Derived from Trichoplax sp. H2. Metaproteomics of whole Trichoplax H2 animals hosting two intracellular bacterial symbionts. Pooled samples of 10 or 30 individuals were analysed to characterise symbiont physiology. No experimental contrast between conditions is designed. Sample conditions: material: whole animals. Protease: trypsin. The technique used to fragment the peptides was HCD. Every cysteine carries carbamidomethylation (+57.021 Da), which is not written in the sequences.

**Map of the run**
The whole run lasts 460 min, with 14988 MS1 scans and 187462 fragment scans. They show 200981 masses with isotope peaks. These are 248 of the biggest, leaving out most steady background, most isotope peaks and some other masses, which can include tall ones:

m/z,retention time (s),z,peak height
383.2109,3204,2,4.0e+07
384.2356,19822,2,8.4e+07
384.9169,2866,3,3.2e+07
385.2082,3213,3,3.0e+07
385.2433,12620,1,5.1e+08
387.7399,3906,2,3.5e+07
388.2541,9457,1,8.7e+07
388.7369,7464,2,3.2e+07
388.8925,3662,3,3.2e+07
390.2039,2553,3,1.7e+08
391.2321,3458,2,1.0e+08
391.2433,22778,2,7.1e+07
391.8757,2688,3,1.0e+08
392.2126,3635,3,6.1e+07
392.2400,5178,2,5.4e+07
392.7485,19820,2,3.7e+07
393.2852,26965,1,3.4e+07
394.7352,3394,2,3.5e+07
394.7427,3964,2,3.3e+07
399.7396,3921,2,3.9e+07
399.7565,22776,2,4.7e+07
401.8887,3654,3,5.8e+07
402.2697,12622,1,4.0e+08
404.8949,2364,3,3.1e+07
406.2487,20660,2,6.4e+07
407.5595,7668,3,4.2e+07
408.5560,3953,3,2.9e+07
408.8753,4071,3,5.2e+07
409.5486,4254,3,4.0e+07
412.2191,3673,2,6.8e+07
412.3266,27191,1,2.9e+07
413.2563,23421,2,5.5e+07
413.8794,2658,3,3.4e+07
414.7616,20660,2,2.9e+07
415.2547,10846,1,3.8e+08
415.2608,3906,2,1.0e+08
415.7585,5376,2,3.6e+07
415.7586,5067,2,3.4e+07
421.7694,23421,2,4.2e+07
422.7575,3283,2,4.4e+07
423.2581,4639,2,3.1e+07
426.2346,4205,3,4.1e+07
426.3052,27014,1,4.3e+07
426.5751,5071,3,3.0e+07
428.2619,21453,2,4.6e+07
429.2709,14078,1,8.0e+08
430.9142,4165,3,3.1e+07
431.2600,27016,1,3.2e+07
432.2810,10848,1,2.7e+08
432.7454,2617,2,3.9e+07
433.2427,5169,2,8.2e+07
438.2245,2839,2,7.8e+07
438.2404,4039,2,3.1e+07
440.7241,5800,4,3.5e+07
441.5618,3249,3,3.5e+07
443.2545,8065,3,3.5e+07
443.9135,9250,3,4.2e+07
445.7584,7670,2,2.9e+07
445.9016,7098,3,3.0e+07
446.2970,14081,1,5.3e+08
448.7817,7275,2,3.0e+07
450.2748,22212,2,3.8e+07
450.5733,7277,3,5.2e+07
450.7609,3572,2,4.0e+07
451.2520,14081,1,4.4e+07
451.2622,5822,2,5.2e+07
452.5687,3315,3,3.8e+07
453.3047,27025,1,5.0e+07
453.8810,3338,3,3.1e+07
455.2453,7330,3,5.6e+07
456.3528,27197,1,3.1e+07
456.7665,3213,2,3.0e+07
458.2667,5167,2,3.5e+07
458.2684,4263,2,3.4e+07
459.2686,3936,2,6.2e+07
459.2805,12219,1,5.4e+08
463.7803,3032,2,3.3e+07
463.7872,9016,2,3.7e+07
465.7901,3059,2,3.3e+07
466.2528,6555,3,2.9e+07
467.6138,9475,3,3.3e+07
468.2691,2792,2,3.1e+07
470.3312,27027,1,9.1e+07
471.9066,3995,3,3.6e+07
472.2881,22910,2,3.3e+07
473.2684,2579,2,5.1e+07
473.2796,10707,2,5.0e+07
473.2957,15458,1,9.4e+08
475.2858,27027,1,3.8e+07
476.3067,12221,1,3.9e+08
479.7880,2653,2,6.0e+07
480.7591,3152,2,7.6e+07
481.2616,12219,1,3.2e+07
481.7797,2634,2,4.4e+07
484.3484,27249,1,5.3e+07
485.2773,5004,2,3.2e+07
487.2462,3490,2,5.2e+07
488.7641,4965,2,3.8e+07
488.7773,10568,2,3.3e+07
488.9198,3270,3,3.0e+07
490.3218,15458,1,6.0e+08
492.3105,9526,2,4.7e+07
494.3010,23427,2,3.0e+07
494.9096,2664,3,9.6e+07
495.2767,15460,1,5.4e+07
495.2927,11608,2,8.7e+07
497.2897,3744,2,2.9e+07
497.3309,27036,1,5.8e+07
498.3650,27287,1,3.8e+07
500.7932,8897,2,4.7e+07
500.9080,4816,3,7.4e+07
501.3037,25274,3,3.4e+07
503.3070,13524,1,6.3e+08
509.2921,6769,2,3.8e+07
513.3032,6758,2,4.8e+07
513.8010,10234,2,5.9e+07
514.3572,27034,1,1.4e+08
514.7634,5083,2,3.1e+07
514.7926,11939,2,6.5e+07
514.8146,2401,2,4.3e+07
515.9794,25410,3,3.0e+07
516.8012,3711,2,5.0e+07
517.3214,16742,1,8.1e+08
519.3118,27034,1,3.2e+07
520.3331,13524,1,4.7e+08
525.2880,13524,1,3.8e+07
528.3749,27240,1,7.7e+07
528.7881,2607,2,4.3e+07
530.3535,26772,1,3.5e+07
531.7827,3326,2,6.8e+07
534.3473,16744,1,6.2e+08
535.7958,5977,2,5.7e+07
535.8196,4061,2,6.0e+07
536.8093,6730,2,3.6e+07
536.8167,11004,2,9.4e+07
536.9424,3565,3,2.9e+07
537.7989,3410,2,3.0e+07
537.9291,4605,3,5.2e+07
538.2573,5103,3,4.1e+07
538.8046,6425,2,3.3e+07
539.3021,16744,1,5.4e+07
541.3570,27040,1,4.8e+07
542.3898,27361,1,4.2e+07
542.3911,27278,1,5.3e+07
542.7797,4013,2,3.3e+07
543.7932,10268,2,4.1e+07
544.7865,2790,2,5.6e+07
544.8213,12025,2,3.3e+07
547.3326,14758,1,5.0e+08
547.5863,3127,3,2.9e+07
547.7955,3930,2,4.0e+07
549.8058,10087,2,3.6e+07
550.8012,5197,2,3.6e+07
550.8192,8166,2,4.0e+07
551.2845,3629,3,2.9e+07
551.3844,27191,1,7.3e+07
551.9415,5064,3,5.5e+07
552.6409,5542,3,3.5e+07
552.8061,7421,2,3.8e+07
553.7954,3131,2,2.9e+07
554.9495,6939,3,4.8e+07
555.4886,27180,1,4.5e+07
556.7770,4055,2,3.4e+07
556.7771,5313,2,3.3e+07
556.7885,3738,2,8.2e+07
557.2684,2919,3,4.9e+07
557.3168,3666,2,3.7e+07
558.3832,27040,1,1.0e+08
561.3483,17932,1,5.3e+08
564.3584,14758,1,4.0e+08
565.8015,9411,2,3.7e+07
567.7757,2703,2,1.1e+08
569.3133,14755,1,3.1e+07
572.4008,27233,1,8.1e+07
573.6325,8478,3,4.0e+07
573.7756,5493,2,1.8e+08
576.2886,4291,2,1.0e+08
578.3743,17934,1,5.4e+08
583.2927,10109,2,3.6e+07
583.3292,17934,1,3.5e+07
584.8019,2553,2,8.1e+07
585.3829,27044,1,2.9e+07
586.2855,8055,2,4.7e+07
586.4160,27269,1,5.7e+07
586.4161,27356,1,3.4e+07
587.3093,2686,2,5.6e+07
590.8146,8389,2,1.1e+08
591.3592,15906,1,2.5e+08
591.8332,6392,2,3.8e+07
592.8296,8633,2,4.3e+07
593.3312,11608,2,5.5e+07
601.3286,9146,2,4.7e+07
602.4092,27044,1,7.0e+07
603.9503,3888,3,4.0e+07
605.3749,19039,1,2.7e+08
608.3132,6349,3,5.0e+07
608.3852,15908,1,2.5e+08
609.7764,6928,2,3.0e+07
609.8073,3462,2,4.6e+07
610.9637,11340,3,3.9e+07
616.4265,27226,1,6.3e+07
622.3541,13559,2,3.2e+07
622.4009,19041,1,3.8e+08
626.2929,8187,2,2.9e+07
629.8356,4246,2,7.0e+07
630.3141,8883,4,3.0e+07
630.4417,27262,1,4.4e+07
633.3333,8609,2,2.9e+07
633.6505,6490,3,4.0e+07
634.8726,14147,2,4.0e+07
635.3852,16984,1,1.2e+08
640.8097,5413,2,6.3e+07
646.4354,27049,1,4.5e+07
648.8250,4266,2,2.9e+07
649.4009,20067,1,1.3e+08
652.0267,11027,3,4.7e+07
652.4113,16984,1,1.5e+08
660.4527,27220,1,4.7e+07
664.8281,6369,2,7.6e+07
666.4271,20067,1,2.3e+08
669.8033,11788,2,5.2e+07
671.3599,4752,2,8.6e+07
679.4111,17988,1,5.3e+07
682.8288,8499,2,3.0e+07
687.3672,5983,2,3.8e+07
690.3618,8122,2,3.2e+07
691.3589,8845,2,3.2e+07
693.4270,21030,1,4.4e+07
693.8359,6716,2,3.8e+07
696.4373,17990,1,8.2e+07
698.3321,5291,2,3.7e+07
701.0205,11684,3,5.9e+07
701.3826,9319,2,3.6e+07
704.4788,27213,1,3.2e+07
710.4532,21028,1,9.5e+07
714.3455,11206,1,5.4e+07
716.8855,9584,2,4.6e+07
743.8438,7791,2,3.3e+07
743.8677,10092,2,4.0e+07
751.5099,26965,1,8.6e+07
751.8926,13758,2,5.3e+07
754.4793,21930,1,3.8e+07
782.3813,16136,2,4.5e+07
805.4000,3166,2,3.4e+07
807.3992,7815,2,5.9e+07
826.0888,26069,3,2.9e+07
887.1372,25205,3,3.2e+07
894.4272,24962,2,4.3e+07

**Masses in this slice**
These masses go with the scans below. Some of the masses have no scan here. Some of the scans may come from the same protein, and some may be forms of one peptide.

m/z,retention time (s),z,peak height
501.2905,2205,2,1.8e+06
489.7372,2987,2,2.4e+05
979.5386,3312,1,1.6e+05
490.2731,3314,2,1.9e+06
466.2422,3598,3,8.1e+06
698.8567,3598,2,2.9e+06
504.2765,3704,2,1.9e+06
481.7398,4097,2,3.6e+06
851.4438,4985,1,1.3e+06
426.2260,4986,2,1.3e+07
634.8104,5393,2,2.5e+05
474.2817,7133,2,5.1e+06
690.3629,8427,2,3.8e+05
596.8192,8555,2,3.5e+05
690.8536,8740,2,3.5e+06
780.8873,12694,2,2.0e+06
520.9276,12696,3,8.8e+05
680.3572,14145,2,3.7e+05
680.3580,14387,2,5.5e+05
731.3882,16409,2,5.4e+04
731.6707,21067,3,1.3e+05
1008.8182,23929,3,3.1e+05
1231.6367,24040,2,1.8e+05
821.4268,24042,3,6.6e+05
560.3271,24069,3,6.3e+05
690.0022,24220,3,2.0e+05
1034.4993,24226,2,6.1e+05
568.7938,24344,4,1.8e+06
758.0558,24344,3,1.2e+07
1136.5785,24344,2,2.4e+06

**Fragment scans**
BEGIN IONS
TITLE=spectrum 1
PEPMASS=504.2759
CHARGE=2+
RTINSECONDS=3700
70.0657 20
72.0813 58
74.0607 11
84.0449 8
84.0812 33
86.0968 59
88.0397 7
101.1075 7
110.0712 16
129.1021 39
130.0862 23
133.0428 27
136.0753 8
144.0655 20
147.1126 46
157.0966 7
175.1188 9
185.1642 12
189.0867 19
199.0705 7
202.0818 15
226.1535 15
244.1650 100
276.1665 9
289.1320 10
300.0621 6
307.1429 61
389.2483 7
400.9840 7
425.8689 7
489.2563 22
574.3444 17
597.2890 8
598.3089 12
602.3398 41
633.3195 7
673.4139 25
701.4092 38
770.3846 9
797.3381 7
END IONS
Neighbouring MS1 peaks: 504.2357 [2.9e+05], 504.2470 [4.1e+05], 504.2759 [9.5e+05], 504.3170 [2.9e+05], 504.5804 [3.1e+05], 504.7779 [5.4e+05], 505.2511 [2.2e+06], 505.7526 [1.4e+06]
Marked peaks:
V immonium	72.0813
K-NH3 immonium	84.0812
L/I immonium	86.0968
K immonium	101.1075
y1-H2O	129.1021
y1-NH3	130.0862
C(cam) immonium	133.0428
y1	147.1126
y2-H2O	289.1320
y2	307.1429
b4	489.2563
a5	574.3444
b5	602.3398
a6	673.4139
b6	701.4092
First choice: RFANIVCK
Probability correct: 85%
Protein: Small ribosomal subunit protein uS13 (TRIADDRAFT_35456, B3RN79, Trichoplax adhaerens)

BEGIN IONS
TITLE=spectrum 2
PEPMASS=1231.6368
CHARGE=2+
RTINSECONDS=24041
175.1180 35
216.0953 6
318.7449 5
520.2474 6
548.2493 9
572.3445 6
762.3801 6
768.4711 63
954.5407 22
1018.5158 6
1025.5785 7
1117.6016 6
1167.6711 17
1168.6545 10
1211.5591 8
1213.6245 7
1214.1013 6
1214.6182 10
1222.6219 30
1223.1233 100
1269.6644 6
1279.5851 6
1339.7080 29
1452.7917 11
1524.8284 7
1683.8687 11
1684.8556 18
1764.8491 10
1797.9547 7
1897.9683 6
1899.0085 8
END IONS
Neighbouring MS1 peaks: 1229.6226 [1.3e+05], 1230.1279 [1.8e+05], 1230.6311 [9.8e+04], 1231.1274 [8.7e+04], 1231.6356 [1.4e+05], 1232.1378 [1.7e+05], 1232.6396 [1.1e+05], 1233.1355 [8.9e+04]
Marked peaks:
y1	175.1180
b5-NH3	548.2493
y5	572.3445
b7-NH3	762.3801
y7	768.4711
y8	954.5407
y9	1025.5785
y11	1167.6711
prec-H2O(2+)	1222.6219
prec-NH3(2+)	1223.1233
y13	1339.7080
y14	1452.7917
y16	1683.8687
y18	1897.9683
First choice: QIEGHTICALGDAAAWPVQGLVR
Probability correct: 90%
Protein: NADH dehydrogenase [ubiquinone] flavoprotein 1, mitochondrial (TRIADDRAFT_28664, B3S4B4, Trichoplax adhaerens)

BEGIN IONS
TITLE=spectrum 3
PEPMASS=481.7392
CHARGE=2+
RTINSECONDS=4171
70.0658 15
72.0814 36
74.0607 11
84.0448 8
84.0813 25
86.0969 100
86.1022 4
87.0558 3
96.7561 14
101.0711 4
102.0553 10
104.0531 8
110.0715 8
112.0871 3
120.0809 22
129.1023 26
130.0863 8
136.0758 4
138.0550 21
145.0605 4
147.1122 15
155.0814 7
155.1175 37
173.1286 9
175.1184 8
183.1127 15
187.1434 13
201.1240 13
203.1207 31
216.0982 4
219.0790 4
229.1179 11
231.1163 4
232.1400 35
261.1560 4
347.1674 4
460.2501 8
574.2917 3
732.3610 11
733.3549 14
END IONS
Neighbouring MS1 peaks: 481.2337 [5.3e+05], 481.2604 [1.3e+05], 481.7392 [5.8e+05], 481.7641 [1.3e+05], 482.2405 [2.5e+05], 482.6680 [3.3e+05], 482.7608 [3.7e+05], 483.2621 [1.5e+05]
Marked peaks:
V immonium	72.0814
T immonium	74.0607
L/I immonium	86.0969
N immonium	87.0558
M immonium	104.0531
R-NH3 immonium	112.0871
y1	175.1184
int. ID-CO	201.1240
a2	203.1207
int. TN	216.0982
int. ID	229.1179
b2	231.1163
y2	232.1400
y3	347.1674
y4	460.2501
y5	574.2917
y7	732.3610
First choice: VMGTNIDGR
Probability correct: 99%
Protein: Small ribosomal subunit protein uS13 (TRIADDRAFT_35456, B3RN79, Trichoplax adhaerens)

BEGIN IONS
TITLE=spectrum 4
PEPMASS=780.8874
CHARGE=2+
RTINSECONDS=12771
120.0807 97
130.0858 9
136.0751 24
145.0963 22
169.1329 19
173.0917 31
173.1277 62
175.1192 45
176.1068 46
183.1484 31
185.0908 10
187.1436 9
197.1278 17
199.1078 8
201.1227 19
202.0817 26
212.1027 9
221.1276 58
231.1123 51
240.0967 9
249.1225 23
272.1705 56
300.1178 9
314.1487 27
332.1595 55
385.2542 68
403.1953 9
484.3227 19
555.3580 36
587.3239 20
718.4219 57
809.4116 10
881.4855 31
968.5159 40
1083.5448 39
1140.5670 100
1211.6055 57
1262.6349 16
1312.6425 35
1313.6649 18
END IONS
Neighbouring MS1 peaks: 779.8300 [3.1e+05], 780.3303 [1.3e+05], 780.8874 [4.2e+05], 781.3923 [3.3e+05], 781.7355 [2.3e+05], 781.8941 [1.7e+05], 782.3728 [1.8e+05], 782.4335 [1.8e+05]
Marked peaks:
F immonium	120.0807
Y immonium	136.0751
int. TA-CO	145.0963
int. TA	173.0917
y1	175.1192
a2	221.1276
b2-H2O	231.1123
b2	249.1225
y2	272.1705
b3-H2O	332.1595
y3	385.2542
b4-H2O	403.1953
y4	484.3227
y5	555.3580
y6	718.4219
y7	881.4855
y8	968.5159
y9	1083.5448
y10	1140.5670
y11	1211.6055
y12	1312.6425
First choice: FTTAGDSYYAVLPR
Probability correct: 99%
Protein: Uncharacterized protein (TRIADDRAFT_64278, B3S899, Trichoplax adhaerens)

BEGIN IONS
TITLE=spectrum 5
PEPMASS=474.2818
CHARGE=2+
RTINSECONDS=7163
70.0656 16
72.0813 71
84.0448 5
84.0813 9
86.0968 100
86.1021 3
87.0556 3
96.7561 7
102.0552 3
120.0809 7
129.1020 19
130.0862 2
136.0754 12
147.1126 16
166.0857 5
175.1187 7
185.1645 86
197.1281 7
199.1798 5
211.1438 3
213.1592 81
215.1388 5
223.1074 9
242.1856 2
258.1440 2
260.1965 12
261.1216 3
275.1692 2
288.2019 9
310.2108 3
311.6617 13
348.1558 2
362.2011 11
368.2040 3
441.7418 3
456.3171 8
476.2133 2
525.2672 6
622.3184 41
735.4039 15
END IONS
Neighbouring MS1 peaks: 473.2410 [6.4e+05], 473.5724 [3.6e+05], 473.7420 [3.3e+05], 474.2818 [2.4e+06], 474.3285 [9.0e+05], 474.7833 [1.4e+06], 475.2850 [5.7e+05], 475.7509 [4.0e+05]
Marked peaks:
P immonium	70.0656
V immonium	72.0813
Q-NH3 immonium	84.0448
K-NH3 immonium	84.0813
L/I immonium	86.0968
y1-H2O	129.1020
y1-NH3	130.0862
Y immonium	136.0754
y1	147.1126
a2	185.1645
int. LP	211.1438
b2	213.1592
y2-NH3	258.1440
int. PY	261.1216
y2	275.1692
y5(2+)	311.6617
int. PYS	348.1558
y3	362.2011
y6(2+)	368.2040
int. PYSQ	476.2133
y4	525.2672
y5	622.3184
y6	735.4039
First choice: VLLPYSQK
Probability correct: 99%
Protein: Uncharacterized protein (TRIADDRAFT_64278, B3S899, Trichoplax adhaerens)

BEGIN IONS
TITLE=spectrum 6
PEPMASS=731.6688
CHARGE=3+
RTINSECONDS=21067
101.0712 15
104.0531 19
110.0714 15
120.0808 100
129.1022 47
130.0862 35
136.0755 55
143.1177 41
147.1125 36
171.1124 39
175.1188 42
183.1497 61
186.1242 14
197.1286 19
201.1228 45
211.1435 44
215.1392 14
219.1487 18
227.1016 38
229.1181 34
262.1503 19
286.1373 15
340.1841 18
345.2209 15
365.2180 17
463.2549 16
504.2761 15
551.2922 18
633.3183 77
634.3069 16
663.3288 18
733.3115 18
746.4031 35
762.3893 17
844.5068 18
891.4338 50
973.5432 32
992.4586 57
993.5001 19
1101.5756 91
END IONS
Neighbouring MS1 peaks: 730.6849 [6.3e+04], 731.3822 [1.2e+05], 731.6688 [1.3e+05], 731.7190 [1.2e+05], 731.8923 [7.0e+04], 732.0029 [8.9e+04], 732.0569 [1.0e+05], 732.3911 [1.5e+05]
Marked peaks:
M immonium	104.0531
F immonium	120.0808
y1	175.1188
a2	219.1487
y2	262.1503
int. VEG	286.1373
y4	504.2761
y5	633.3183
b7	733.3115
y6	746.4031
First choice: FVEGNADPEEIDMIEELSR
Probability correct: 90%
Protein: NADH dehydrogenase [ubiquinone] flavoprotein 1, mitochondrial (TRIADDRAFT_28664, B3S4B4, Trichoplax adhaerens)

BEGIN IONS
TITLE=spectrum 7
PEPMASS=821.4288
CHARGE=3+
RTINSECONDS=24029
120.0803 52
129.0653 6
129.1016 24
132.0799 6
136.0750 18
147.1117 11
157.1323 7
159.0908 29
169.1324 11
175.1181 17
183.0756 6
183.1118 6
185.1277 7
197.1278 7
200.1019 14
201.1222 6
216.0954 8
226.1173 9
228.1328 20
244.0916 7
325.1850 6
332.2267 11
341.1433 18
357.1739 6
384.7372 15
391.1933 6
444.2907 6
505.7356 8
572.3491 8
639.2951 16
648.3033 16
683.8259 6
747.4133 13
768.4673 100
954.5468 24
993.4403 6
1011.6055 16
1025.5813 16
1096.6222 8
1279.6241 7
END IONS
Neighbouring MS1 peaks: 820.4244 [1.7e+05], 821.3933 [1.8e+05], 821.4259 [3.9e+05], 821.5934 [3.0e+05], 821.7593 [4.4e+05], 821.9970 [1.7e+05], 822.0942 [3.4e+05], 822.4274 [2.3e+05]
Same neutral mass as scan 2, at another charge and at about the same time. The peaks in common include scan 2's y1, y5, y7, y8 and y9.
Marked peaks:
int. AL-CO	157.1323
W immonium	159.0908
int. PV-CO	169.1324
y1	175.1181
int. AL	185.1277
int. PV	197.1278
int. VQ	228.1328
int. GDA	244.0916
int. PVQ	325.1850
int. ALGD	357.1739
y7(2+)	384.7372
y4	444.2907
b9(2+)	505.7356
y5	572.3491
b12-H2O(2+)	639.2951
b12(2+)	648.3033
b13(2+)	683.8259
y7	768.4673
y8	954.5468
b9-NH3	993.4403
y9	1025.5813
y10	1096.6222
First choice: QIEGHTICALGDAAAWPVQGLVR
Probability correct: 90%
Protein: NADH dehydrogenase [ubiquinone] flavoprotein 1, mitochondrial (TRIADDRAFT_28664, B3S4B4, Trichoplax adhaerens)

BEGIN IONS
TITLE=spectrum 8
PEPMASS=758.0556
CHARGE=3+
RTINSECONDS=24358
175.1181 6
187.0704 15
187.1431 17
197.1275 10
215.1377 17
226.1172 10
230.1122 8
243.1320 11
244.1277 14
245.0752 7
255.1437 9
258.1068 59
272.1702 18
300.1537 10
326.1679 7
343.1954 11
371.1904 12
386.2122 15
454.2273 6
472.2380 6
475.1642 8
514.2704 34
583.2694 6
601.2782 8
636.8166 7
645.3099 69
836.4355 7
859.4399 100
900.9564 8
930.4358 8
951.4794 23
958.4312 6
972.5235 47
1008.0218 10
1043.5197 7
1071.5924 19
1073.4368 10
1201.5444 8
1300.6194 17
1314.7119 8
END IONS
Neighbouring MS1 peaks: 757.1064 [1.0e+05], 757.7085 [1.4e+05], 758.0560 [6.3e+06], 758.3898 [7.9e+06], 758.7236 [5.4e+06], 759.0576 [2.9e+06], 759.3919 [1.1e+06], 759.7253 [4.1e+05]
Marked peaks:
y1	175.1181
int. GE	187.0704
int. LT-CO	187.1431
int. LT-H2O	197.1275
int. LT	215.1377
a3	230.1122
int. EL	243.1320
int. DK	244.1277
int. ED	245.0752
y2-NH3	255.1437
b3	258.1068
y2	272.1702
int. GEL	300.1537
a4	343.1954
b4	371.1904
y3	386.2122
b5-H2O	454.2273
b5	472.2380
int. TEDE	475.1642
y4	514.2704
b6-H2O	583.2694
b6	601.2782
y5	645.3099
y14(2+)	836.4355
y7	859.4399
y15(2+)	900.9564
a9	930.4358
y16(2+)	951.4794
b9	958.4312
y8	972.5235
y17(2+)	1008.0218
y9	1071.5924
b11	1201.5444
b12	1300.6194
y11	1314.7119
First choice: AGELTEDEIDKVITIMQNPR
Probability correct: 99%
Protein: Small ribosomal subunit protein uS13 (TRIADDRAFT_35456, B3RN79, Trichoplax adhaerens)

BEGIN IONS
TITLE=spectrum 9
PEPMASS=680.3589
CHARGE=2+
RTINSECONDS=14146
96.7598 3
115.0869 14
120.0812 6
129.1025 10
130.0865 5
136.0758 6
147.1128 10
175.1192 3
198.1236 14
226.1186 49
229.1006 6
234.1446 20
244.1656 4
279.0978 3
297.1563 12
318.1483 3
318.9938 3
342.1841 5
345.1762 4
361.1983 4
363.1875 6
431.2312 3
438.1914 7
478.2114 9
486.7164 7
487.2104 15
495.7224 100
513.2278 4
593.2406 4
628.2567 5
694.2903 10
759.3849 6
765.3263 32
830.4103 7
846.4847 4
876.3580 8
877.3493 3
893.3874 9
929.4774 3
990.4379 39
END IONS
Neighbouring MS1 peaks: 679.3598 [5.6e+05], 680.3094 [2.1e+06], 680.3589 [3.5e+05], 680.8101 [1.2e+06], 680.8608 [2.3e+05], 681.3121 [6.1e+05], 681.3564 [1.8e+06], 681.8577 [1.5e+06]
Marked peaks:
y1	175.1192
y2	361.1983
b4	431.2312
y6	759.3849
y7	830.4103
y8	929.4774
First choice: LGLM[+15.9949]VAPVSDWR
Probability correct: 90%
Protein: Uncharacterized protein (TRIADDRAFT_64278, B3S899, Trichoplax adhaerens)

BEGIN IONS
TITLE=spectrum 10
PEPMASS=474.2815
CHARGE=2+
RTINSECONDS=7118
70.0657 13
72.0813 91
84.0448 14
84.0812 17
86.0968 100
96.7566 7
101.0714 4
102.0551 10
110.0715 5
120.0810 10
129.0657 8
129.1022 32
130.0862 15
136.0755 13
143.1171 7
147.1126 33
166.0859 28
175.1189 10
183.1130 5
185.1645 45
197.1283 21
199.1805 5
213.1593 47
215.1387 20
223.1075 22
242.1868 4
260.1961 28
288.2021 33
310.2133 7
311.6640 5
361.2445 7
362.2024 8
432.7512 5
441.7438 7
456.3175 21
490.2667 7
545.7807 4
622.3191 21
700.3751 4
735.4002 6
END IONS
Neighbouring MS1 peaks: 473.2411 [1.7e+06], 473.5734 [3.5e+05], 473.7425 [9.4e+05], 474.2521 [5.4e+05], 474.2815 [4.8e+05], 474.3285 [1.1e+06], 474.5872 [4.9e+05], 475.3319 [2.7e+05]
The same precursor as scan 5. Recurring here: scan 5's b2, y1, y3, y5, y5(2+) and y6.
Marked peaks:
P immonium	70.0657
V immonium	72.0813
Q-NH3 immonium	84.0448
K-NH3 immonium	84.0812
L/I immonium	86.0968
Q immonium	101.0714
y1-H2O	129.1022
y1-NH3	130.0862
Y immonium	136.0755
y1	147.1126
a2	185.1645
b2	213.1593
y5(2+)	311.6640
y3	362.2024
y5	622.3191
y6	735.4002
First choice: VLLPYSQK
Probability correct: 95%
Protein: Uncharacterized protein (TRIADDRAFT_64278, B3S899, Trichoplax adhaerens)

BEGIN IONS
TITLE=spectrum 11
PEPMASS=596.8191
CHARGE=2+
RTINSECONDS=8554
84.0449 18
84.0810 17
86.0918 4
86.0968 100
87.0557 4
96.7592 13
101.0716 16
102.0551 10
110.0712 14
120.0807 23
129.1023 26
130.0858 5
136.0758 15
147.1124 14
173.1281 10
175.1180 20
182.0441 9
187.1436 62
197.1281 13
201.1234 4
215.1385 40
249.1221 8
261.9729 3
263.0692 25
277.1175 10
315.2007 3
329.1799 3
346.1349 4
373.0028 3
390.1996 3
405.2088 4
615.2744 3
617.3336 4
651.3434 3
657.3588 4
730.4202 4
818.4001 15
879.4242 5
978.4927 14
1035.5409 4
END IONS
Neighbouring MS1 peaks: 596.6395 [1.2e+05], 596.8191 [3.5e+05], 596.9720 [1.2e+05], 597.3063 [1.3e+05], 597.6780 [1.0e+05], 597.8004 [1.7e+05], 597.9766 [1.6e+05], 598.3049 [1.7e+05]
Marked peaks:
E-H2O immonium	84.0449
L/I immonium	86.0968
N immonium	87.0557
E immonium	102.0551
F immonium	120.0807
int. VT-CO	173.1281
y1	175.1180
a2	187.1436
b2-H2O	197.1281
int. VT	201.1234
b2	215.1385
y3	405.2088
y5	651.3434
y7	879.4242
y8	978.4927
First choice: TIVNNFVTER
Probability correct: 99%
Protein: Protein SDA1 (TRIADDRAFT_25889, B3RX52, Trichoplax adhaerens)

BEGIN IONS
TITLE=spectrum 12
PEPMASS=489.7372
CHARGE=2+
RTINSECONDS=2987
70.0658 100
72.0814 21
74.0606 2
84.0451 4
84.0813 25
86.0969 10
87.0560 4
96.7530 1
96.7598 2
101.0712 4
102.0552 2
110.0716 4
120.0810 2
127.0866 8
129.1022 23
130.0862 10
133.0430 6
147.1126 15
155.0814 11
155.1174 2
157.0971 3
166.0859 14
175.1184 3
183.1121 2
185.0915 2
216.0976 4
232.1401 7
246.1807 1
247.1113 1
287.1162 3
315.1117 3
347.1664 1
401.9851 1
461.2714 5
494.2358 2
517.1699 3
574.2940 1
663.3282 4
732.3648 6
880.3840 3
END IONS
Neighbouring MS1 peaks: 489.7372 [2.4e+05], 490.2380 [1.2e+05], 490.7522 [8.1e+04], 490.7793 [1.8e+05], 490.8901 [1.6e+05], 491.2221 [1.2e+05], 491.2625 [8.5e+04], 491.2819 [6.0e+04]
Against scan 3, this peptide measures about 16.00 Da heavier. The peaks in common include that scan's y1, y2, y3, y5 and y7. Moved by the same mass: that scan's b2 to 247.1113.
Marked peaks:
V immonium	72.0814
T immonium	74.0606
L/I immonium	86.0969
N immonium	87.0560
y1	175.1184
b2-CH4SO	183.1121
y2	232.1401
b2	247.1113
y3	347.1664
y5	574.2940
y7	732.3648
First choice: VM[+15.9949]GTNIDGR
Probability correct: 99%
Protein: Small ribosomal subunit protein uS13 (TRIADDRAFT_35456, B3RN79, Trichoplax adhaerens)

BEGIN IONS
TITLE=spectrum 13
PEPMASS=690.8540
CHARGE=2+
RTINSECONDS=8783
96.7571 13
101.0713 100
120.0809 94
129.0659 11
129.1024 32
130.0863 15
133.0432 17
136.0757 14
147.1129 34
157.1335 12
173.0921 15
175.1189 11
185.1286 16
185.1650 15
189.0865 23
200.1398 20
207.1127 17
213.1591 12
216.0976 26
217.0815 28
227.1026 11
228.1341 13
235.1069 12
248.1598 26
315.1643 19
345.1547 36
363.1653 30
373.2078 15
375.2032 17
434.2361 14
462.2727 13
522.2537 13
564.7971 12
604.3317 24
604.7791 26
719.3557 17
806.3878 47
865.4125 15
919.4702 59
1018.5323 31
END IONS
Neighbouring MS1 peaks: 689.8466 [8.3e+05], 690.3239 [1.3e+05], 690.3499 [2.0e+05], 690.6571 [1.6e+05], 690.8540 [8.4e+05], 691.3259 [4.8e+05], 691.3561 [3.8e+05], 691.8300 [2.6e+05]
Marked peaks:
Q immonium	101.0713
F immonium	120.0809
y1-H2O	129.1024
y1-NH3	130.0863
y1	147.1129
int. VL-CO	185.1650
int. QV-CO	200.1398
a2	207.1127
int. VL	213.1591
int. SQ	216.0976
int. QV	228.1341
b2	235.1069
y2	248.1598
int. SQV	315.1643
b3-H2O	345.1547
b3	363.1653
y10-H2O(2+)	564.7971
y5	604.3317
y6	719.3557
y7	806.3878
y8	919.4702
y9	1018.5323
First choice: FSQVLSN[+0.9840]NLETK
Probability correct: 90%
Competing matches: FSQVLSNN[+0.9840]LETK - 5%
Protein: Small ribosomal subunit protein uS13 (TRIADDRAFT_35456, B3RN79, Trichoplax adhaerens)

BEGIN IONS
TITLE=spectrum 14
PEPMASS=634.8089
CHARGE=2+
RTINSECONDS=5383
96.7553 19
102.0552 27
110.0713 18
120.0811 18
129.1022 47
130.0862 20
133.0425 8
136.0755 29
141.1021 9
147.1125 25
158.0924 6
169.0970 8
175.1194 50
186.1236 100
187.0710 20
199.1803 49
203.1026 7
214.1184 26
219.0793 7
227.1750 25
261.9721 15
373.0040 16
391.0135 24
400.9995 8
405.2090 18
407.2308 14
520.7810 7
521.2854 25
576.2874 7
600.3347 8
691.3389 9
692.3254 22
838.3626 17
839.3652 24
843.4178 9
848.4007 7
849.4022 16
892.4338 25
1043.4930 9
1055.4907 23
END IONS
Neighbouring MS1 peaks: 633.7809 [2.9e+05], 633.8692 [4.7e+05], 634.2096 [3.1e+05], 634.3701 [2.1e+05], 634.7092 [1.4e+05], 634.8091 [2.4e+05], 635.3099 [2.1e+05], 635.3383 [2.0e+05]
Marked peaks:
y1-H2O	129.1022
y1-NH3	130.0862
Y immonium	136.0755
y1	147.1125
a2	186.1236
b2	214.1184
y4	405.2090
y7	692.3254
y9	892.4338
y10	1055.4907
First choice: NVYSIATDGSNK
Probability correct: 90%
Protein: Uncharacterized protein (TRIADDRAFT_64278, B3S899, Trichoplax adhaerens)

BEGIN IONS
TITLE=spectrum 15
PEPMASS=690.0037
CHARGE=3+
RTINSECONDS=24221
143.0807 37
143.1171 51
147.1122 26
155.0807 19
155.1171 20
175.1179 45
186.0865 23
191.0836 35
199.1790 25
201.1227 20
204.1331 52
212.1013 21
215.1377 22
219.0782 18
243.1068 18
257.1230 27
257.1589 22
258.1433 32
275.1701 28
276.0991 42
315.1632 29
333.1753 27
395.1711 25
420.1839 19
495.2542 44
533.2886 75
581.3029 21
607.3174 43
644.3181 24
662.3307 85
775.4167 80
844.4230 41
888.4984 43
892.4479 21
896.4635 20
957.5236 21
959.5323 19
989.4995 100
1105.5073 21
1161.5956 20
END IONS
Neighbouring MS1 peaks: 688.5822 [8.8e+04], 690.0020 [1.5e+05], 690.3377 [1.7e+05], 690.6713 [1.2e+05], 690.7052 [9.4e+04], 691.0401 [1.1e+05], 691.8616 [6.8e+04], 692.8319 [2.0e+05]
Marked peaks:
y1	147.1122
b3	186.0865
int. SL	201.1227
y2	204.1331
b4	257.1230
y5-H2O(2+)	258.1433
y3-H2O	315.1632
y3	333.1753
b5	420.1839
y5	533.2886
y6-H2O	644.3181
y6	662.3307
y7	775.4167
y8	888.4984
y9	959.5323
First choice: GAGAYICGEETALIESLEGK
Probability correct: 99%
Protein: NADH dehydrogenase [ubiquinone] flavoprotein 1, mitochondrial (TRIADDRAFT_28664, B3S4B4, Trichoplax adhaerens)

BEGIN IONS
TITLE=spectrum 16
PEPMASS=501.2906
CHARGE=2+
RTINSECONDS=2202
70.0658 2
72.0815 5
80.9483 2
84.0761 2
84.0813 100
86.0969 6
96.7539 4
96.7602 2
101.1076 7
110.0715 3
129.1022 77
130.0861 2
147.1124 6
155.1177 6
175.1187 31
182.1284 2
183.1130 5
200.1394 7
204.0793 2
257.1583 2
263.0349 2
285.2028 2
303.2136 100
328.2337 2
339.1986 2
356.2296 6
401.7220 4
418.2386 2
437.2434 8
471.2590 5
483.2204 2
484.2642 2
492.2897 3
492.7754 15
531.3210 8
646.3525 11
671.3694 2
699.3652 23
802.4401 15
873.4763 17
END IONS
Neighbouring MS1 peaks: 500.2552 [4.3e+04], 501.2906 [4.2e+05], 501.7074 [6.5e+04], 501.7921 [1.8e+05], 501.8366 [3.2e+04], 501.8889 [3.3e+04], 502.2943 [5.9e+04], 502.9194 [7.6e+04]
Marked peaks:
V immonium	72.0815
K-NH3 immonium	84.0813
L/I immonium	86.0969
a1	101.1076
y1	175.1187
b2-H2O	182.1284
b2-NH3	183.1130
b2	200.1394
b3	257.1583
y2-H2O	285.2028
y2	303.2136
a4	328.2337
b4-NH3	339.1986
b4	356.2296
y7(2+)	401.7220
y3	418.2386
y8(2+)	437.2434
b5	471.2590
prec-H2O(2+)	492.2897
prec-NH3(2+)	492.7754
y4	531.3210
y5	646.3525
a7	671.3694
b7	699.3652
y7	802.4401
y8	873.4763
First choice: KAGVDIDKR
Probability correct: 99%
Protein: Small ribosomal subunit protein uS13 (TRIADDRAFT_35456, B3RN79, Trichoplax adhaerens)

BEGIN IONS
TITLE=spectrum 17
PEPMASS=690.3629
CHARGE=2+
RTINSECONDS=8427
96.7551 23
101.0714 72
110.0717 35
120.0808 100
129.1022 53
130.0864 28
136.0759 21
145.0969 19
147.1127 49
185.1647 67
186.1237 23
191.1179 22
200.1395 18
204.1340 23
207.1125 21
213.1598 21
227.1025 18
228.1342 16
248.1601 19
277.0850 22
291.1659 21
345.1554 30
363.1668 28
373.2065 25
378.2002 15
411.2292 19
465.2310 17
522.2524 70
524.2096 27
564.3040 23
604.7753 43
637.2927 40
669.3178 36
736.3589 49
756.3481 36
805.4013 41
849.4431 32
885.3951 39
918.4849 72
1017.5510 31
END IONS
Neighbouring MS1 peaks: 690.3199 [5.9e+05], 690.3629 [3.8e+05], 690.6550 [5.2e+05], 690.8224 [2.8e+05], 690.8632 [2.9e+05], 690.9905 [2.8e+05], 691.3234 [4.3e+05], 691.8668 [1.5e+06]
Relative to scan 13, the neutral mass is about 0.98 Da lighter. The peaks in common include scan 13's b3, y1 and y2. Shifted by that mass: that scan's y7 to 805.4013, y8 to 918.4849, y9 to 1017.5510.
Marked peaks:
Q immonium	101.0714
F immonium	120.0808
y1-H2O	129.1022
y1-NH3	130.0864
y1	147.1127
a2	207.1125
y2	248.1601
b3-H2O	345.1554
b3	363.1668
y10-H2O(2+)	564.3040
y7	805.4013
y8	918.4849
y9	1017.5510
First choice: FSQVLSNNLETK
Probability correct: 90%
Protein: Small ribosomal subunit protein uS13 (TRIADDRAFT_35456, B3RN79, Trichoplax adhaerens)
Probable co-eluting peptide: IVDGHDVISTM[+15.9949]ESFGSSSGK (3+), giving y2 204.1340, b2 213.1598, y3 291.1659, y4 378.2002, y5 465.2310, y6 522.2524, b6 637.2927, y7 669.3178, b7 736.3589, y8 756.3481, b8 849.4431, y9 885.3951

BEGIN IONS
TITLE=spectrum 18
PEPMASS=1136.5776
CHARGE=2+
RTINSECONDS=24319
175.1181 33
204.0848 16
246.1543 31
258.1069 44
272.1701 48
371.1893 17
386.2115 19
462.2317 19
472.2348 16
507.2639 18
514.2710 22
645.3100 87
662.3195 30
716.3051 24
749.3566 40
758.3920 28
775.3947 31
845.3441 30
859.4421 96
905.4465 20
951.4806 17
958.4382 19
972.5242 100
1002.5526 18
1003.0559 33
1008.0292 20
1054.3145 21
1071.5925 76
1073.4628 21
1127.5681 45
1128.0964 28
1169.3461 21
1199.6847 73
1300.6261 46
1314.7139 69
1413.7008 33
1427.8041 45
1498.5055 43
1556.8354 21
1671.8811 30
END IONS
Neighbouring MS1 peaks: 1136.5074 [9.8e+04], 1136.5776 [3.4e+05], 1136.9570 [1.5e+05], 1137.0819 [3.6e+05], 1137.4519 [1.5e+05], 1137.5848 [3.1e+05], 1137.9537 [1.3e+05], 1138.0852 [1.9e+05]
Same neutral mass as scan 8, at another charge. The peaks in common include that scan's y4, y5, y7, y8, y9, y11, y16(2+) and y17(2+).
Marked peaks:
y1	175.1181
b3	258.1069
y2	272.1701
b4	371.1893
y3	386.2115
b5	472.2348
y4	514.2710
y5	645.3100
b7	716.3051
y6	758.3920
b8	845.3441
y7	859.4421
y16(2+)	951.4806
b9	958.4382
y8	972.5242
y17(2+)	1008.0292
y9	1071.5925
b10	1073.4628
prec-H2O(2+)	1127.5681
y10	1199.6847
b12	1300.6261
y11	1314.7139
b13	1413.7008
y12	1427.8041
y13	1556.8354
y14	1671.8811
First choice: AGELTEDEIDKVITIMQNPR
Probability correct: 99%
Protein: Small ribosomal subunit protein uS13 (TRIADDRAFT_35456, B3RN79, Trichoplax adhaerens)

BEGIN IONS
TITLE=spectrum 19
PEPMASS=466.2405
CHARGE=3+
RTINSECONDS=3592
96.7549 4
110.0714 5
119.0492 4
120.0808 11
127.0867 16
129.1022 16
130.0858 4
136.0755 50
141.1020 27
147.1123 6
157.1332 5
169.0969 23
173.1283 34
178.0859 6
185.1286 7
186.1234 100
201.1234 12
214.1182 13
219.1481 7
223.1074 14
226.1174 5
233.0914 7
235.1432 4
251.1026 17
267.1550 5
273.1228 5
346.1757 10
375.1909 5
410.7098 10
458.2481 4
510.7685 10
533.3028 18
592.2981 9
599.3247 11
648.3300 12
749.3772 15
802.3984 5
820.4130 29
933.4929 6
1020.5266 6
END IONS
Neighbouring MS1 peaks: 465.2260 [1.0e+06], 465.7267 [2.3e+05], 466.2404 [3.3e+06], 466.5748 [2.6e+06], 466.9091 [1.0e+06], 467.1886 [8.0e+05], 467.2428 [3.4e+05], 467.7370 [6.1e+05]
Against scan 14, the neutral mass is about 128.10 Da heavier. The peaks in common include that scan's b2 and y1. Shifted by that mass: that scan's y4 to 533.3028 (y5 here), y7 to 820.4130 (y8 here), y9 to 1020.5266 (y10 here).
Marked peaks:
y1-H2O	129.1022
y1-NH3	130.0858
Y immonium	136.0755
y1	147.1123
int. IA-CO	157.1332
int. SI-CO	173.1283
int. IA	185.1286
a2	186.1234
int. SI	201.1234
b2	214.1182
int. YS-CO	223.1074
int. YS-H2O	233.0914
int. YS	251.1026
y5(2+)	267.1550
y7(2+)	375.1909
y8(2+)	410.7098
y9-H2O(2+)	458.2481
y10(2+)	510.7685
y5	533.3028
y11(2+)	592.2981
b6	648.3300
b7	749.3772
y8-H2O	802.3984
y8	820.4130
y9	933.4929
y10	1020.5266
First choice: NVYSIATDGSNKK
Probability correct: 99%
Protein: Uncharacterized protein (TRIADDRAFT_64278, B3S899, Trichoplax adhaerens)

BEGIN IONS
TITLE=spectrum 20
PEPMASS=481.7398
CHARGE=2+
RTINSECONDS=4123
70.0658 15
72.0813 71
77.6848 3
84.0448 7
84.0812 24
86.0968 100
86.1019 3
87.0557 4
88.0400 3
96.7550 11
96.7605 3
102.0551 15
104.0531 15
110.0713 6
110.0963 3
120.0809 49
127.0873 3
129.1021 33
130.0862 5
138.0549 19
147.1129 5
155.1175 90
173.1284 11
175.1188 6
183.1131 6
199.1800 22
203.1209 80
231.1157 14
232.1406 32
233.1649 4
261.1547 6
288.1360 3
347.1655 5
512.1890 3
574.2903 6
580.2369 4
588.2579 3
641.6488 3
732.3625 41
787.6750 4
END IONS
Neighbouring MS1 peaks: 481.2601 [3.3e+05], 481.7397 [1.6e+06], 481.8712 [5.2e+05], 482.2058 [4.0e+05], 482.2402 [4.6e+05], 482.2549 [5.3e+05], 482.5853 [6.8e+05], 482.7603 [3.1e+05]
Same precursor as scan 3. The peaks in common include scan 3's b2, y1, y2, y3, y5 and y7.
Marked peaks:
V immonium	72.0813
L/I immonium	86.0968
N immonium	87.0557
D immonium	88.0400
M immonium	104.0531
y1	175.1188
a2	203.1209
b2	231.1157
y2	232.1406
b3	288.1360
y3	347.1655
y5	574.2903
y7	732.3625
First choice: VMGTNIDGR
Probability correct: 99%
Protein: Small ribosomal subunit protein uS13 (TRIADDRAFT_35456, B3RN79, Trichoplax adhaerens)

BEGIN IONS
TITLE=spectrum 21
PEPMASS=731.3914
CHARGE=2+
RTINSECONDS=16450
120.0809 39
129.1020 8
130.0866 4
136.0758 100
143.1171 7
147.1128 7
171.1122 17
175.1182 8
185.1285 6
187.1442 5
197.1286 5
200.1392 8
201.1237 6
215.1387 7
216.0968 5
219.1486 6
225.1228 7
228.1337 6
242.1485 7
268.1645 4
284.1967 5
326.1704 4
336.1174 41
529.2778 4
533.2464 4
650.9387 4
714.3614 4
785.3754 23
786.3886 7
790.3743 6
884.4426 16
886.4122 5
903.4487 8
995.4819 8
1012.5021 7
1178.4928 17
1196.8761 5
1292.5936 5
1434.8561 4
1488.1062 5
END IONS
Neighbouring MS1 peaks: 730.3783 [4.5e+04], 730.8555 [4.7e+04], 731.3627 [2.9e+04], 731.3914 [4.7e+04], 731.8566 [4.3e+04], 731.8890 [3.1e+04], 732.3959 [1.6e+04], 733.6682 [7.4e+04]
Marked peaks: nothing assigned
First choice: no reliable match

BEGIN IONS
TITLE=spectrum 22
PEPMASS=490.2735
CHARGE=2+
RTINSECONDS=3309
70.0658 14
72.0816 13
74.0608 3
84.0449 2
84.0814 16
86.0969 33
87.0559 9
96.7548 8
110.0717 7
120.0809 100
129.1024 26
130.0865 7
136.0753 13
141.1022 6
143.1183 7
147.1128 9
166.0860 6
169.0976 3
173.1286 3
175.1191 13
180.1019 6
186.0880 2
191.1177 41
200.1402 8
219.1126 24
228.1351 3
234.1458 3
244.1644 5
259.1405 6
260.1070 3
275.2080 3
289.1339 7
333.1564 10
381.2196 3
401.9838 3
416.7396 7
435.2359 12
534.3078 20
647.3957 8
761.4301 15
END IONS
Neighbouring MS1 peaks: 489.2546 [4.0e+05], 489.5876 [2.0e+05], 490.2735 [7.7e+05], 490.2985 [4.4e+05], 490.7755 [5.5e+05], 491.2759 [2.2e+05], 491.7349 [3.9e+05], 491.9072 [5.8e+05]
Marked peaks:
V immonium	72.0816
K-NH3 immonium	84.0814
L/I immonium	86.0969
N immonium	87.0559
F immonium	120.0809
y1-H2O	129.1024
y1-NH3	130.0865
y1	147.1128
int. AN	186.0880
a2	191.1177
int. NI-CO	200.1402
b2	219.1126
int. NI	228.1351
y4-NH3(2+)	259.1405
int. VC	260.1070
y2	275.2080
int. CK	289.1339
b3	333.1564
y6(2+)	381.2196
y7(2+)	416.7396
y3	435.2359
y4	534.3078
y5	647.3957
y6	761.4301
First choice: FANIVCKK
Probability correct: 99%
Protein: Small ribosomal subunit protein uS13 (TRIADDRAFT_35456, B3RN79, Trichoplax adhaerens)

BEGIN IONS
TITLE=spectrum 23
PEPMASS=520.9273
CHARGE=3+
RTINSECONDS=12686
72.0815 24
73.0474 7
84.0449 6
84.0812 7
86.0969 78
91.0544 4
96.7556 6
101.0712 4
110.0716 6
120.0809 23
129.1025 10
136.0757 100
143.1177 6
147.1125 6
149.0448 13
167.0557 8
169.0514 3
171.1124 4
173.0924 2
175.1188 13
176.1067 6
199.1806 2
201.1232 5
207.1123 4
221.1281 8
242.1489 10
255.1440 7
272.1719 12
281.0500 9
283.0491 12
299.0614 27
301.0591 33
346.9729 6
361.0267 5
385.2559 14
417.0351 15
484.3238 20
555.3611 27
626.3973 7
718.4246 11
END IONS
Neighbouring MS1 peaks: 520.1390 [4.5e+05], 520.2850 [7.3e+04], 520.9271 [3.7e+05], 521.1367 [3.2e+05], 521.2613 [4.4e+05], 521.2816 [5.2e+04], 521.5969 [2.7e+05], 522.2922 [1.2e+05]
The same neutral mass as scan 4, at another charge. Recurring here: that scan's y1, y2, y3, y4, y5 and y6.
Marked peaks:
V immonium	72.0815
L/I immonium	86.0969
F immonium	120.0809
Y immonium	136.0757
int. AV-CO	143.1177
int. AV	171.1124
int. TA	173.0924
y1	175.1188
a2	221.1281
y2-NH3	255.1440
y2	272.1719
y3	385.2559
y4	484.3238
y5	555.3611
y6	718.4246
First choice: FTTAGDSYYAVLPR
Probability correct: 90%
Protein: Uncharacterized protein (TRIADDRAFT_64278, B3S899, Trichoplax adhaerens)

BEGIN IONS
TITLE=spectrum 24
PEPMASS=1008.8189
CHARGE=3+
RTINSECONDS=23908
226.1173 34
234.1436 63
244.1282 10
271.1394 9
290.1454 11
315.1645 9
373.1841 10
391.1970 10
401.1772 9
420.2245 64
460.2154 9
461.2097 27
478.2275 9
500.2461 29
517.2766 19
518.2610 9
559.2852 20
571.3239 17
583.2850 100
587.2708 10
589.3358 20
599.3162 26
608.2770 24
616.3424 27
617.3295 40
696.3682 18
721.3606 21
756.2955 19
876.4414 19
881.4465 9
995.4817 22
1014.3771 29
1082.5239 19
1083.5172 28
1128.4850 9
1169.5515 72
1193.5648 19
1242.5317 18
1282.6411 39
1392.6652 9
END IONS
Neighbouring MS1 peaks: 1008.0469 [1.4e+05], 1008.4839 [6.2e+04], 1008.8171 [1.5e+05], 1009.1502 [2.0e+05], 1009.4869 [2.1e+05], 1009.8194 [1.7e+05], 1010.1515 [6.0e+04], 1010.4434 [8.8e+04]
Marked peaks:
y2	234.1436
int. NGV	271.1394
y3	420.2245
b5-NH3	500.2461
b5	517.2766
y4	583.2850
b6-NH3	599.3162
b6	616.3424
y5	696.3682
int. PDWNNE	756.2955
y7	881.4465
y8	995.4817
y9	1082.5239
y10	1169.5515
y11	1282.6411
First choice: VVFNGVPDWNNEEEILSSNNAIYWSK
Probability correct: 90%
Protein: Uncharacterized protein (TRIADDRAFT_64278, B3S899, Trichoplax adhaerens)

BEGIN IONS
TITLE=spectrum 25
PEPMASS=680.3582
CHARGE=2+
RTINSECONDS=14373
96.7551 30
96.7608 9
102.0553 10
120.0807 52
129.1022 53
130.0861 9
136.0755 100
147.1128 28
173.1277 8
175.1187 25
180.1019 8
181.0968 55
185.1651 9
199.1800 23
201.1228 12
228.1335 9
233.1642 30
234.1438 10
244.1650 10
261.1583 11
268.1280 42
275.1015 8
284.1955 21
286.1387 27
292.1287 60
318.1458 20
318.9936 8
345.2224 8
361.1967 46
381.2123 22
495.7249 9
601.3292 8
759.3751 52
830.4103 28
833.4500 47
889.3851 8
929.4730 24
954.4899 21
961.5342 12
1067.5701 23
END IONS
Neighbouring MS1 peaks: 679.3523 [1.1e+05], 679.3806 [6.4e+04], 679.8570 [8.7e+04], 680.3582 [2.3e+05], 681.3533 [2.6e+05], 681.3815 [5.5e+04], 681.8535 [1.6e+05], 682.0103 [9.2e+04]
The same precursor as scan 9, but 4 min later. Recurring here: scan 9's y1, y2, y6, y7 and y8.
Marked peaks:
y1	175.1187
b3	284.1955
int. GLM[+15.9949]	318.1458
y2	361.1967
b6	601.3292
y6	759.3751
y7	830.4103
y8	929.4730
First choice: LGLM[+15.9949]VAPVSDWR
Probability correct: 99%
Protein: Uncharacterized protein (TRIADDRAFT_64278, B3S899, Trichoplax adhaerens)

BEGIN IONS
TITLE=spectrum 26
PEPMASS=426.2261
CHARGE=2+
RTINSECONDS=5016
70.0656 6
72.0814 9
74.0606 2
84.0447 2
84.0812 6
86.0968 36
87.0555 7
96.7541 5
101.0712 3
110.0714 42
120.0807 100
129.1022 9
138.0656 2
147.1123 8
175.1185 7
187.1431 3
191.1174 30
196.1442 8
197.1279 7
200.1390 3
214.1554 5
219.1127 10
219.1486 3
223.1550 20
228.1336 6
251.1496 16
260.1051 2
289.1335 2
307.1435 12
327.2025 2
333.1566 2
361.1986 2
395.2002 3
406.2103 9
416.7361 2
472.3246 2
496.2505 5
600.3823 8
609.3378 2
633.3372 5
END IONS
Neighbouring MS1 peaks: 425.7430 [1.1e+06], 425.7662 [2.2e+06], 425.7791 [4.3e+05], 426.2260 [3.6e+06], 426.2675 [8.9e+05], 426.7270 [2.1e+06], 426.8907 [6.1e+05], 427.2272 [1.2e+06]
Against scan 22, the neutral mass is about 128.09 Da lighter. Recurring here: that scan's b2, b3 and y1. Moved by the same mass: that scan's y3 to 307.1435 (y2 here), y4 to 406.2103 (y3 here), y6 to 633.3372 (y5 here).
Marked peaks:
V immonium	72.0814
K-NH3 immonium	84.0812
L/I immonium	86.0968
N immonium	87.0555
F immonium	120.0807
y1-H2O	129.1022
y1	147.1123
a2	191.1174
int. NI-CO	200.1390
b2	219.1127
int. NI	228.1336
int. VC	260.1051
y2-H2O	289.1335
y2	307.1435
int. NIV	327.2025
b3	333.1566
y3	406.2103
y5	633.3372
First choice: FANIVCK
Probability correct: 99%
Protein: Small ribosomal subunit protein uS13 (TRIADDRAFT_35456, B3RN79, Trichoplax adhaerens)

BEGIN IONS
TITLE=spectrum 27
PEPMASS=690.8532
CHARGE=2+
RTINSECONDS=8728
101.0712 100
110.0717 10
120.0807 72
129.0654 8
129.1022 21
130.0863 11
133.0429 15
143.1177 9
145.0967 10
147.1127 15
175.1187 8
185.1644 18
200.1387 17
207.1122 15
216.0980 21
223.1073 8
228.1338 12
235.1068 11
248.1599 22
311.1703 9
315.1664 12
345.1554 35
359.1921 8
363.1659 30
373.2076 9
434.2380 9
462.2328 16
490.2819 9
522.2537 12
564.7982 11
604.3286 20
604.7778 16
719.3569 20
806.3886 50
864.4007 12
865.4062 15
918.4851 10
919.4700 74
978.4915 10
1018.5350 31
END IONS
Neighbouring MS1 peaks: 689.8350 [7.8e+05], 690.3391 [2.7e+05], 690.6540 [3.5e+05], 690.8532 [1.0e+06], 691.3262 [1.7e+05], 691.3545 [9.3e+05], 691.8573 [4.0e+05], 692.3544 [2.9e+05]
The same precursor as scan 13. Shared peaks include scan 13's b3, y1, y2, y5, y6, y7, y8 and y9.
Marked peaks:
Q immonium	101.0712
F immonium	120.0807
y1-H2O	129.1022
y1-NH3	130.0863
y1	147.1127
int. QV-CO	200.1387
a2	207.1122
int. SQ	216.0980
int. QV	228.1338
b2	235.1068
y2	248.1599
int. SQV	315.1664
b3-H2O	345.1554
y3-H2O	359.1921
b3	363.1659
a4	434.2380
b4	462.2328
y4	490.2819
y10-H2O(2+)	564.7982
y5	604.3286
y6	719.3569
y7	806.3886
y8	919.4700
y9	1018.5350
First choice: FSQVLSN[+0.9840]NLETK
Probability correct: 90%
Competing matches: FSQVLSNN[+0.9840]LETK - 5%
Protein: Small ribosomal subunit protein uS13 (TRIADDRAFT_35456, B3RN79, Trichoplax adhaerens)

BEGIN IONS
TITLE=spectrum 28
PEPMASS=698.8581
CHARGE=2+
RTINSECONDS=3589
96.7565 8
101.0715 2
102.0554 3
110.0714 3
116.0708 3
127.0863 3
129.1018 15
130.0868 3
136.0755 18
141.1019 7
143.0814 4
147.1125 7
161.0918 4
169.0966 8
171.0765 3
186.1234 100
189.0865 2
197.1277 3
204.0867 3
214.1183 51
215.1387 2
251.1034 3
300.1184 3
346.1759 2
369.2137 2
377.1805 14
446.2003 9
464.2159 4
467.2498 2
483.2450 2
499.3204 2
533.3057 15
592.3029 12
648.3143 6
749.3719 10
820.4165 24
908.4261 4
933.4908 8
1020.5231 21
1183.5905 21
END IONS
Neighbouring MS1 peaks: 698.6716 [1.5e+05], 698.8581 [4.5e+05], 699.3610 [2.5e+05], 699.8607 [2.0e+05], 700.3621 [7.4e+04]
The same neutral mass as scan 19, at another charge and at about the same time. Shared peaks include scan 19's b2, b7, y1, y5, y8, y9, y10 and y11(2+).
Marked peaks:
y1-H2O	129.1018
y1-NH3	130.0868
Y immonium	136.0755
y1	147.1125
a2	186.1234
b2	214.1183
int. YS	251.1034
b3	377.1805
b4-H2O	446.2003
b4	464.2159
y9(2+)	467.2498
y5	533.3057
y11(2+)	592.3029
b7	749.3719
y8	820.4165
y9	933.4908
y10	1020.5231
y11	1183.5905
First choice: NVYSIATDGSNKK
Probability correct: 99%
Protein: Uncharacterized protein (TRIADDRAFT_64278, B3S899, Trichoplax adhaerens)

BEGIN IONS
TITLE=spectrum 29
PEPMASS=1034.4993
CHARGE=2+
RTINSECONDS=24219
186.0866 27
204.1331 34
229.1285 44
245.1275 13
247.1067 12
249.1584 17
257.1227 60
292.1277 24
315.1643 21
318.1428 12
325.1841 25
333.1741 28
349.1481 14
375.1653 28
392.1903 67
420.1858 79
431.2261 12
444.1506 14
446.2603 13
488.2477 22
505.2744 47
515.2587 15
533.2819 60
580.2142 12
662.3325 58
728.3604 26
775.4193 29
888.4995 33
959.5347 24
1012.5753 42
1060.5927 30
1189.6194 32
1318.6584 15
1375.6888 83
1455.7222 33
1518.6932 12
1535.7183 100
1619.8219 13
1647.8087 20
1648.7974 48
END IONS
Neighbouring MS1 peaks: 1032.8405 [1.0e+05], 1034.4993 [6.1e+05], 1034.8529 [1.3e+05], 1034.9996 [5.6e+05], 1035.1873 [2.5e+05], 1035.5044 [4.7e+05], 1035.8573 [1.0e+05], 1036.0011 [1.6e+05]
Same neutral mass as scan 15, at another charge and at about the same time. The peaks in common include that scan's b4, b5, y2, y3, y6, y7, y8 and y9.
Marked peaks:
b3	186.0866
y2	204.1331
a4	229.1285
b4	257.1227
int. GAY	292.1277
y3-H2O	315.1643
y3	333.1741
a5	392.1903
b5	420.1858
y4	446.2603
b6-H2O	515.2587
y6	662.3325
y7	775.4193
y8	888.4995
y9	959.5347
y10	1060.5927
y11	1189.6194
y12	1318.6584
y13	1375.6888
y14-NH3	1518.6932
b15	1535.7183
y15	1648.7974
First choice: GAGAYICGEETALIESLEGK
Probability correct: 99%
Protein: NADH dehydrogenase [ubiquinone] flavoprotein 1, mitochondrial (TRIADDRAFT_28664, B3S4B4, Trichoplax adhaerens)

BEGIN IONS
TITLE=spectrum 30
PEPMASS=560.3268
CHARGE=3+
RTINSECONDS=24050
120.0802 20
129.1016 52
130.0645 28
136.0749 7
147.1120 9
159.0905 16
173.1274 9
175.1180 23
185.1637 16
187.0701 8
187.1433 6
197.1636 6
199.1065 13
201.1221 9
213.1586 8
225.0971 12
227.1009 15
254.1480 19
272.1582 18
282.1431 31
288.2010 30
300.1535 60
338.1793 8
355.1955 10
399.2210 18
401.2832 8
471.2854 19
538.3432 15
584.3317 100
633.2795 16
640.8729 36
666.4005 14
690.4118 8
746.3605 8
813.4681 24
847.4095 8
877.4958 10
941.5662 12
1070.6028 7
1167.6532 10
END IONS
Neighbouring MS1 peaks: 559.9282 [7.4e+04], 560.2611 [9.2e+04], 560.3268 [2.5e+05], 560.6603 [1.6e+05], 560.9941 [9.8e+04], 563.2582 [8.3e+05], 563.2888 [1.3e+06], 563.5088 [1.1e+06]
Marked peaks:
F immonium	120.0802
int. SL-CO	173.1274
y1	175.1180
int. LV-CO	185.1637
b2	187.0701
int. PE-CO	199.1065
int. SL	201.1221
int. LV	213.1586
int. PE	227.1009
a3	272.1582
b3-H2O	282.1431
y2	288.2010
b3	300.1535
int. PEK	355.1955
b4	399.2210
y3	401.2832
y7(2+)	471.2854
y4	538.3432
y9(2+)	584.3317
y10(2+)	640.8729
y5	666.4005
y11(2+)	690.4118
y6	813.4681
y7	941.5662
y8	1070.6028
y9	1167.6532
First choice: [+42.0106]-GSLVLPEKFQHILR
Probability correct: 99%
Protein: Small ribosomal subunit protein uS13 (TRIADDRAFT_35456, B3RN79, Trichoplax adhaerens)

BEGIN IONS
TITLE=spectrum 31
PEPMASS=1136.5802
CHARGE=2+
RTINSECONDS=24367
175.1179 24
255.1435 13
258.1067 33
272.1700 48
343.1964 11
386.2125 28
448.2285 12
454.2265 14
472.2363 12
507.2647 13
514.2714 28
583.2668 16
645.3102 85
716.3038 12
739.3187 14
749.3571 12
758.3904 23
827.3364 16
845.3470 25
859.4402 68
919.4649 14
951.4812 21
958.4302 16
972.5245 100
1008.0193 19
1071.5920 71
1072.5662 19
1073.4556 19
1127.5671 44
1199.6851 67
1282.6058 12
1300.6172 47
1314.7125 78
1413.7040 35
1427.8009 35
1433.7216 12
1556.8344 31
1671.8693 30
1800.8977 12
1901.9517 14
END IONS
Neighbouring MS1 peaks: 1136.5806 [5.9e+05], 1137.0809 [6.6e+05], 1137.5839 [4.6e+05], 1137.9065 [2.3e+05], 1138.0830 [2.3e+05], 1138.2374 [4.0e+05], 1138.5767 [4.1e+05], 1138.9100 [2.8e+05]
Same neutral mass as scan 8, in a different charge state and at about the same time. Shared peaks include that scan's y4, y5, y7, y8, y9, y11, y16(2+) and y17(2+).
Marked peaks:
y1	175.1179
y2-NH3	255.1435
b3	258.1067
y2	272.1700
int. DKV	343.1964
y3	386.2125
b5-H2O	454.2265
b5	472.2363
y4	514.2714
b6-H2O	583.2668
y5	645.3102
b7	716.3038
y6	758.3904
b8-H2O	827.3364
b8	845.3470
y7	859.4402
y16(2+)	951.4812
b9	958.4302
y8	972.5245
y17(2+)	1008.0193
y9	1071.5920
b10	1073.4556
prec-H2O(2+)	1127.5671
y10	1199.6851
b12-H2O	1282.6058
b12	1300.6172
y11	1314.7125
b13	1413.7040
y12	1427.8009
y13	1556.8344
y14	1671.8693
y15	1800.8977
y16	1901.9517
First choice: AGELTEDEIDKVITIMQNPR
Probability correct: 99%
Protein: Small ribosomal subunit protein uS13 (TRIADDRAFT_35456, B3RN79, Trichoplax adhaerens)

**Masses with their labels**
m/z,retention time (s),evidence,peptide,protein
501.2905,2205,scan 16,KAGVDIDKR,Small ribosomal subunit protein uS13 (B3RN79)
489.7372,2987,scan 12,VM[+15.9949]GTNIDGR,Small ribosomal subunit protein uS13 (B3RN79)
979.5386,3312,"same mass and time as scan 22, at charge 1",FANIVCKK,Small ribosomal subunit protein uS13 (B3RN79)
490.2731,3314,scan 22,FANIVCKK,Small ribosomal subunit protein uS13 (B3RN79)
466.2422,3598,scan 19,NVYSIATDGSNKK,Uncharacterized protein (B3S899)
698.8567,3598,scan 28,NVYSIATDGSNKK,Uncharacterized protein (B3S899)
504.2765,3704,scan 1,RFANIVCK,Small ribosomal subunit protein uS13 (B3RN79)
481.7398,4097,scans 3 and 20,VMGTNIDGR,Small ribosomal subunit protein uS13 (B3RN79)
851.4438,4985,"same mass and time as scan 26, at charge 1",FANIVCK,Small ribosomal subunit protein uS13 (B3RN79)
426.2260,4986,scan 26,FANIVCK,Small ribosomal subunit protein uS13 (B3RN79)
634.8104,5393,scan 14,NVYSIATDGSNK,Uncharacterized protein (B3S899)
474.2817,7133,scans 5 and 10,VLLPYSQK,Uncharacterized protein (B3S899)
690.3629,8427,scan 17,FSQVLSNNLETK,Small ribosomal subunit protein uS13 (B3RN79)
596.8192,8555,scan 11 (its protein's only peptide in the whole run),TIVNNFVTER,Protein SDA1 (B3RX52) (rests on one peptide)
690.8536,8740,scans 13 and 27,FSQVLSN[+0.9840]NLETK (site uncertain),Small ribosomal subunit protein uS13 (B3RN79)
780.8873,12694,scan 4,FTTAGDSYYAVLPR,Uncharacterized protein (B3S899)
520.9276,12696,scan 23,FTTAGDSYYAVLPR,Uncharacterized protein (B3S899)
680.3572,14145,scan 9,LGLM[+15.9949]VAPVSDWR,Uncharacterized protein (B3S899)
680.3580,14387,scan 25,LGLM[+15.9949]VAPVSDWR,Uncharacterized protein (B3S899)
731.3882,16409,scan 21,not assigned,-
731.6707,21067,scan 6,FVEGNADPEEIDMIEELSR,"NADH dehydrogenase [ubiquinone] flavoprotein 1, mitochondrial (B3S4B4)"
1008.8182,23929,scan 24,VVFNGVPDWNNEEEILSSNNAIYWSK,Uncharacterized protein (B3S899)
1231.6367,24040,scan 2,QIEGHTICALGDAAAWPVQGLVR,"NADH dehydrogenase [ubiquinone] flavoprotein 1, mitochondrial (B3S4B4)"
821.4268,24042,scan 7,QIEGHTICALGDAAAWPVQGLVR,"NADH dehydrogenase [ubiquinone] flavoprotein 1, mitochondrial (B3S4B4)"
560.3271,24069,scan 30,[+42.0106]-GSLVLPEKFQHILR,Small ribosomal subunit protein uS13 (B3RN79)
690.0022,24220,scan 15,GAGAYICGEETALIESLEGK,"NADH dehydrogenase [ubiquinone] flavoprotein 1, mitochondrial (B3S4B4)"
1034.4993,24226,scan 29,GAGAYICGEETALIESLEGK,"NADH dehydrogenase [ubiquinone] flavoprotein 1, mitochondrial (B3S4B4)"
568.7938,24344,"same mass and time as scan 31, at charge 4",AGELTEDEIDKVITIMQNPR,Small ribosomal subunit protein uS13 (B3RN79)
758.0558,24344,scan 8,AGELTEDEIDKVITIMQNPR,Small ribosomal subunit protein uS13 (B3RN79)
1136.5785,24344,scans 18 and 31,AGELTEDEIDKVITIMQNPR,Small ribosomal subunit protein uS13 (B3RN79)

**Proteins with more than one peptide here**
- Scans 1, 3, 8, 12, 13, 16, 17, 18, 20, 22, 26, 27, 30 and 31: 8 peptides of Small ribosomal subunit protein uS13 (TRIADDRAFT_35456, B3RN79, Trichoplax adhaerens). These scans cover residues 2-24, 40-76 and 96-107 of its 153 residues.
- Scans 2, 6, 7, 15 and 29: 3 peptides of NADH dehydrogenase [ubiquinone] flavoprotein 1, mitochondrial (TRIADDRAFT_28664, B3S4B4, Trichoplax adhaerens). These scans cover residues 166-185 and 376-417 of its 442 residues.
- Scans 4, 5, 9, 10, 14, 19, 23, 24, 25 and 28: 6 peptides of Uncharacterized protein (TRIADDRAFT_64278, B3S899, Trichoplax adhaerens). These scans cover residues 58-65, 165-190, 323-336, 393-405 and 625-636 of its 772 residues.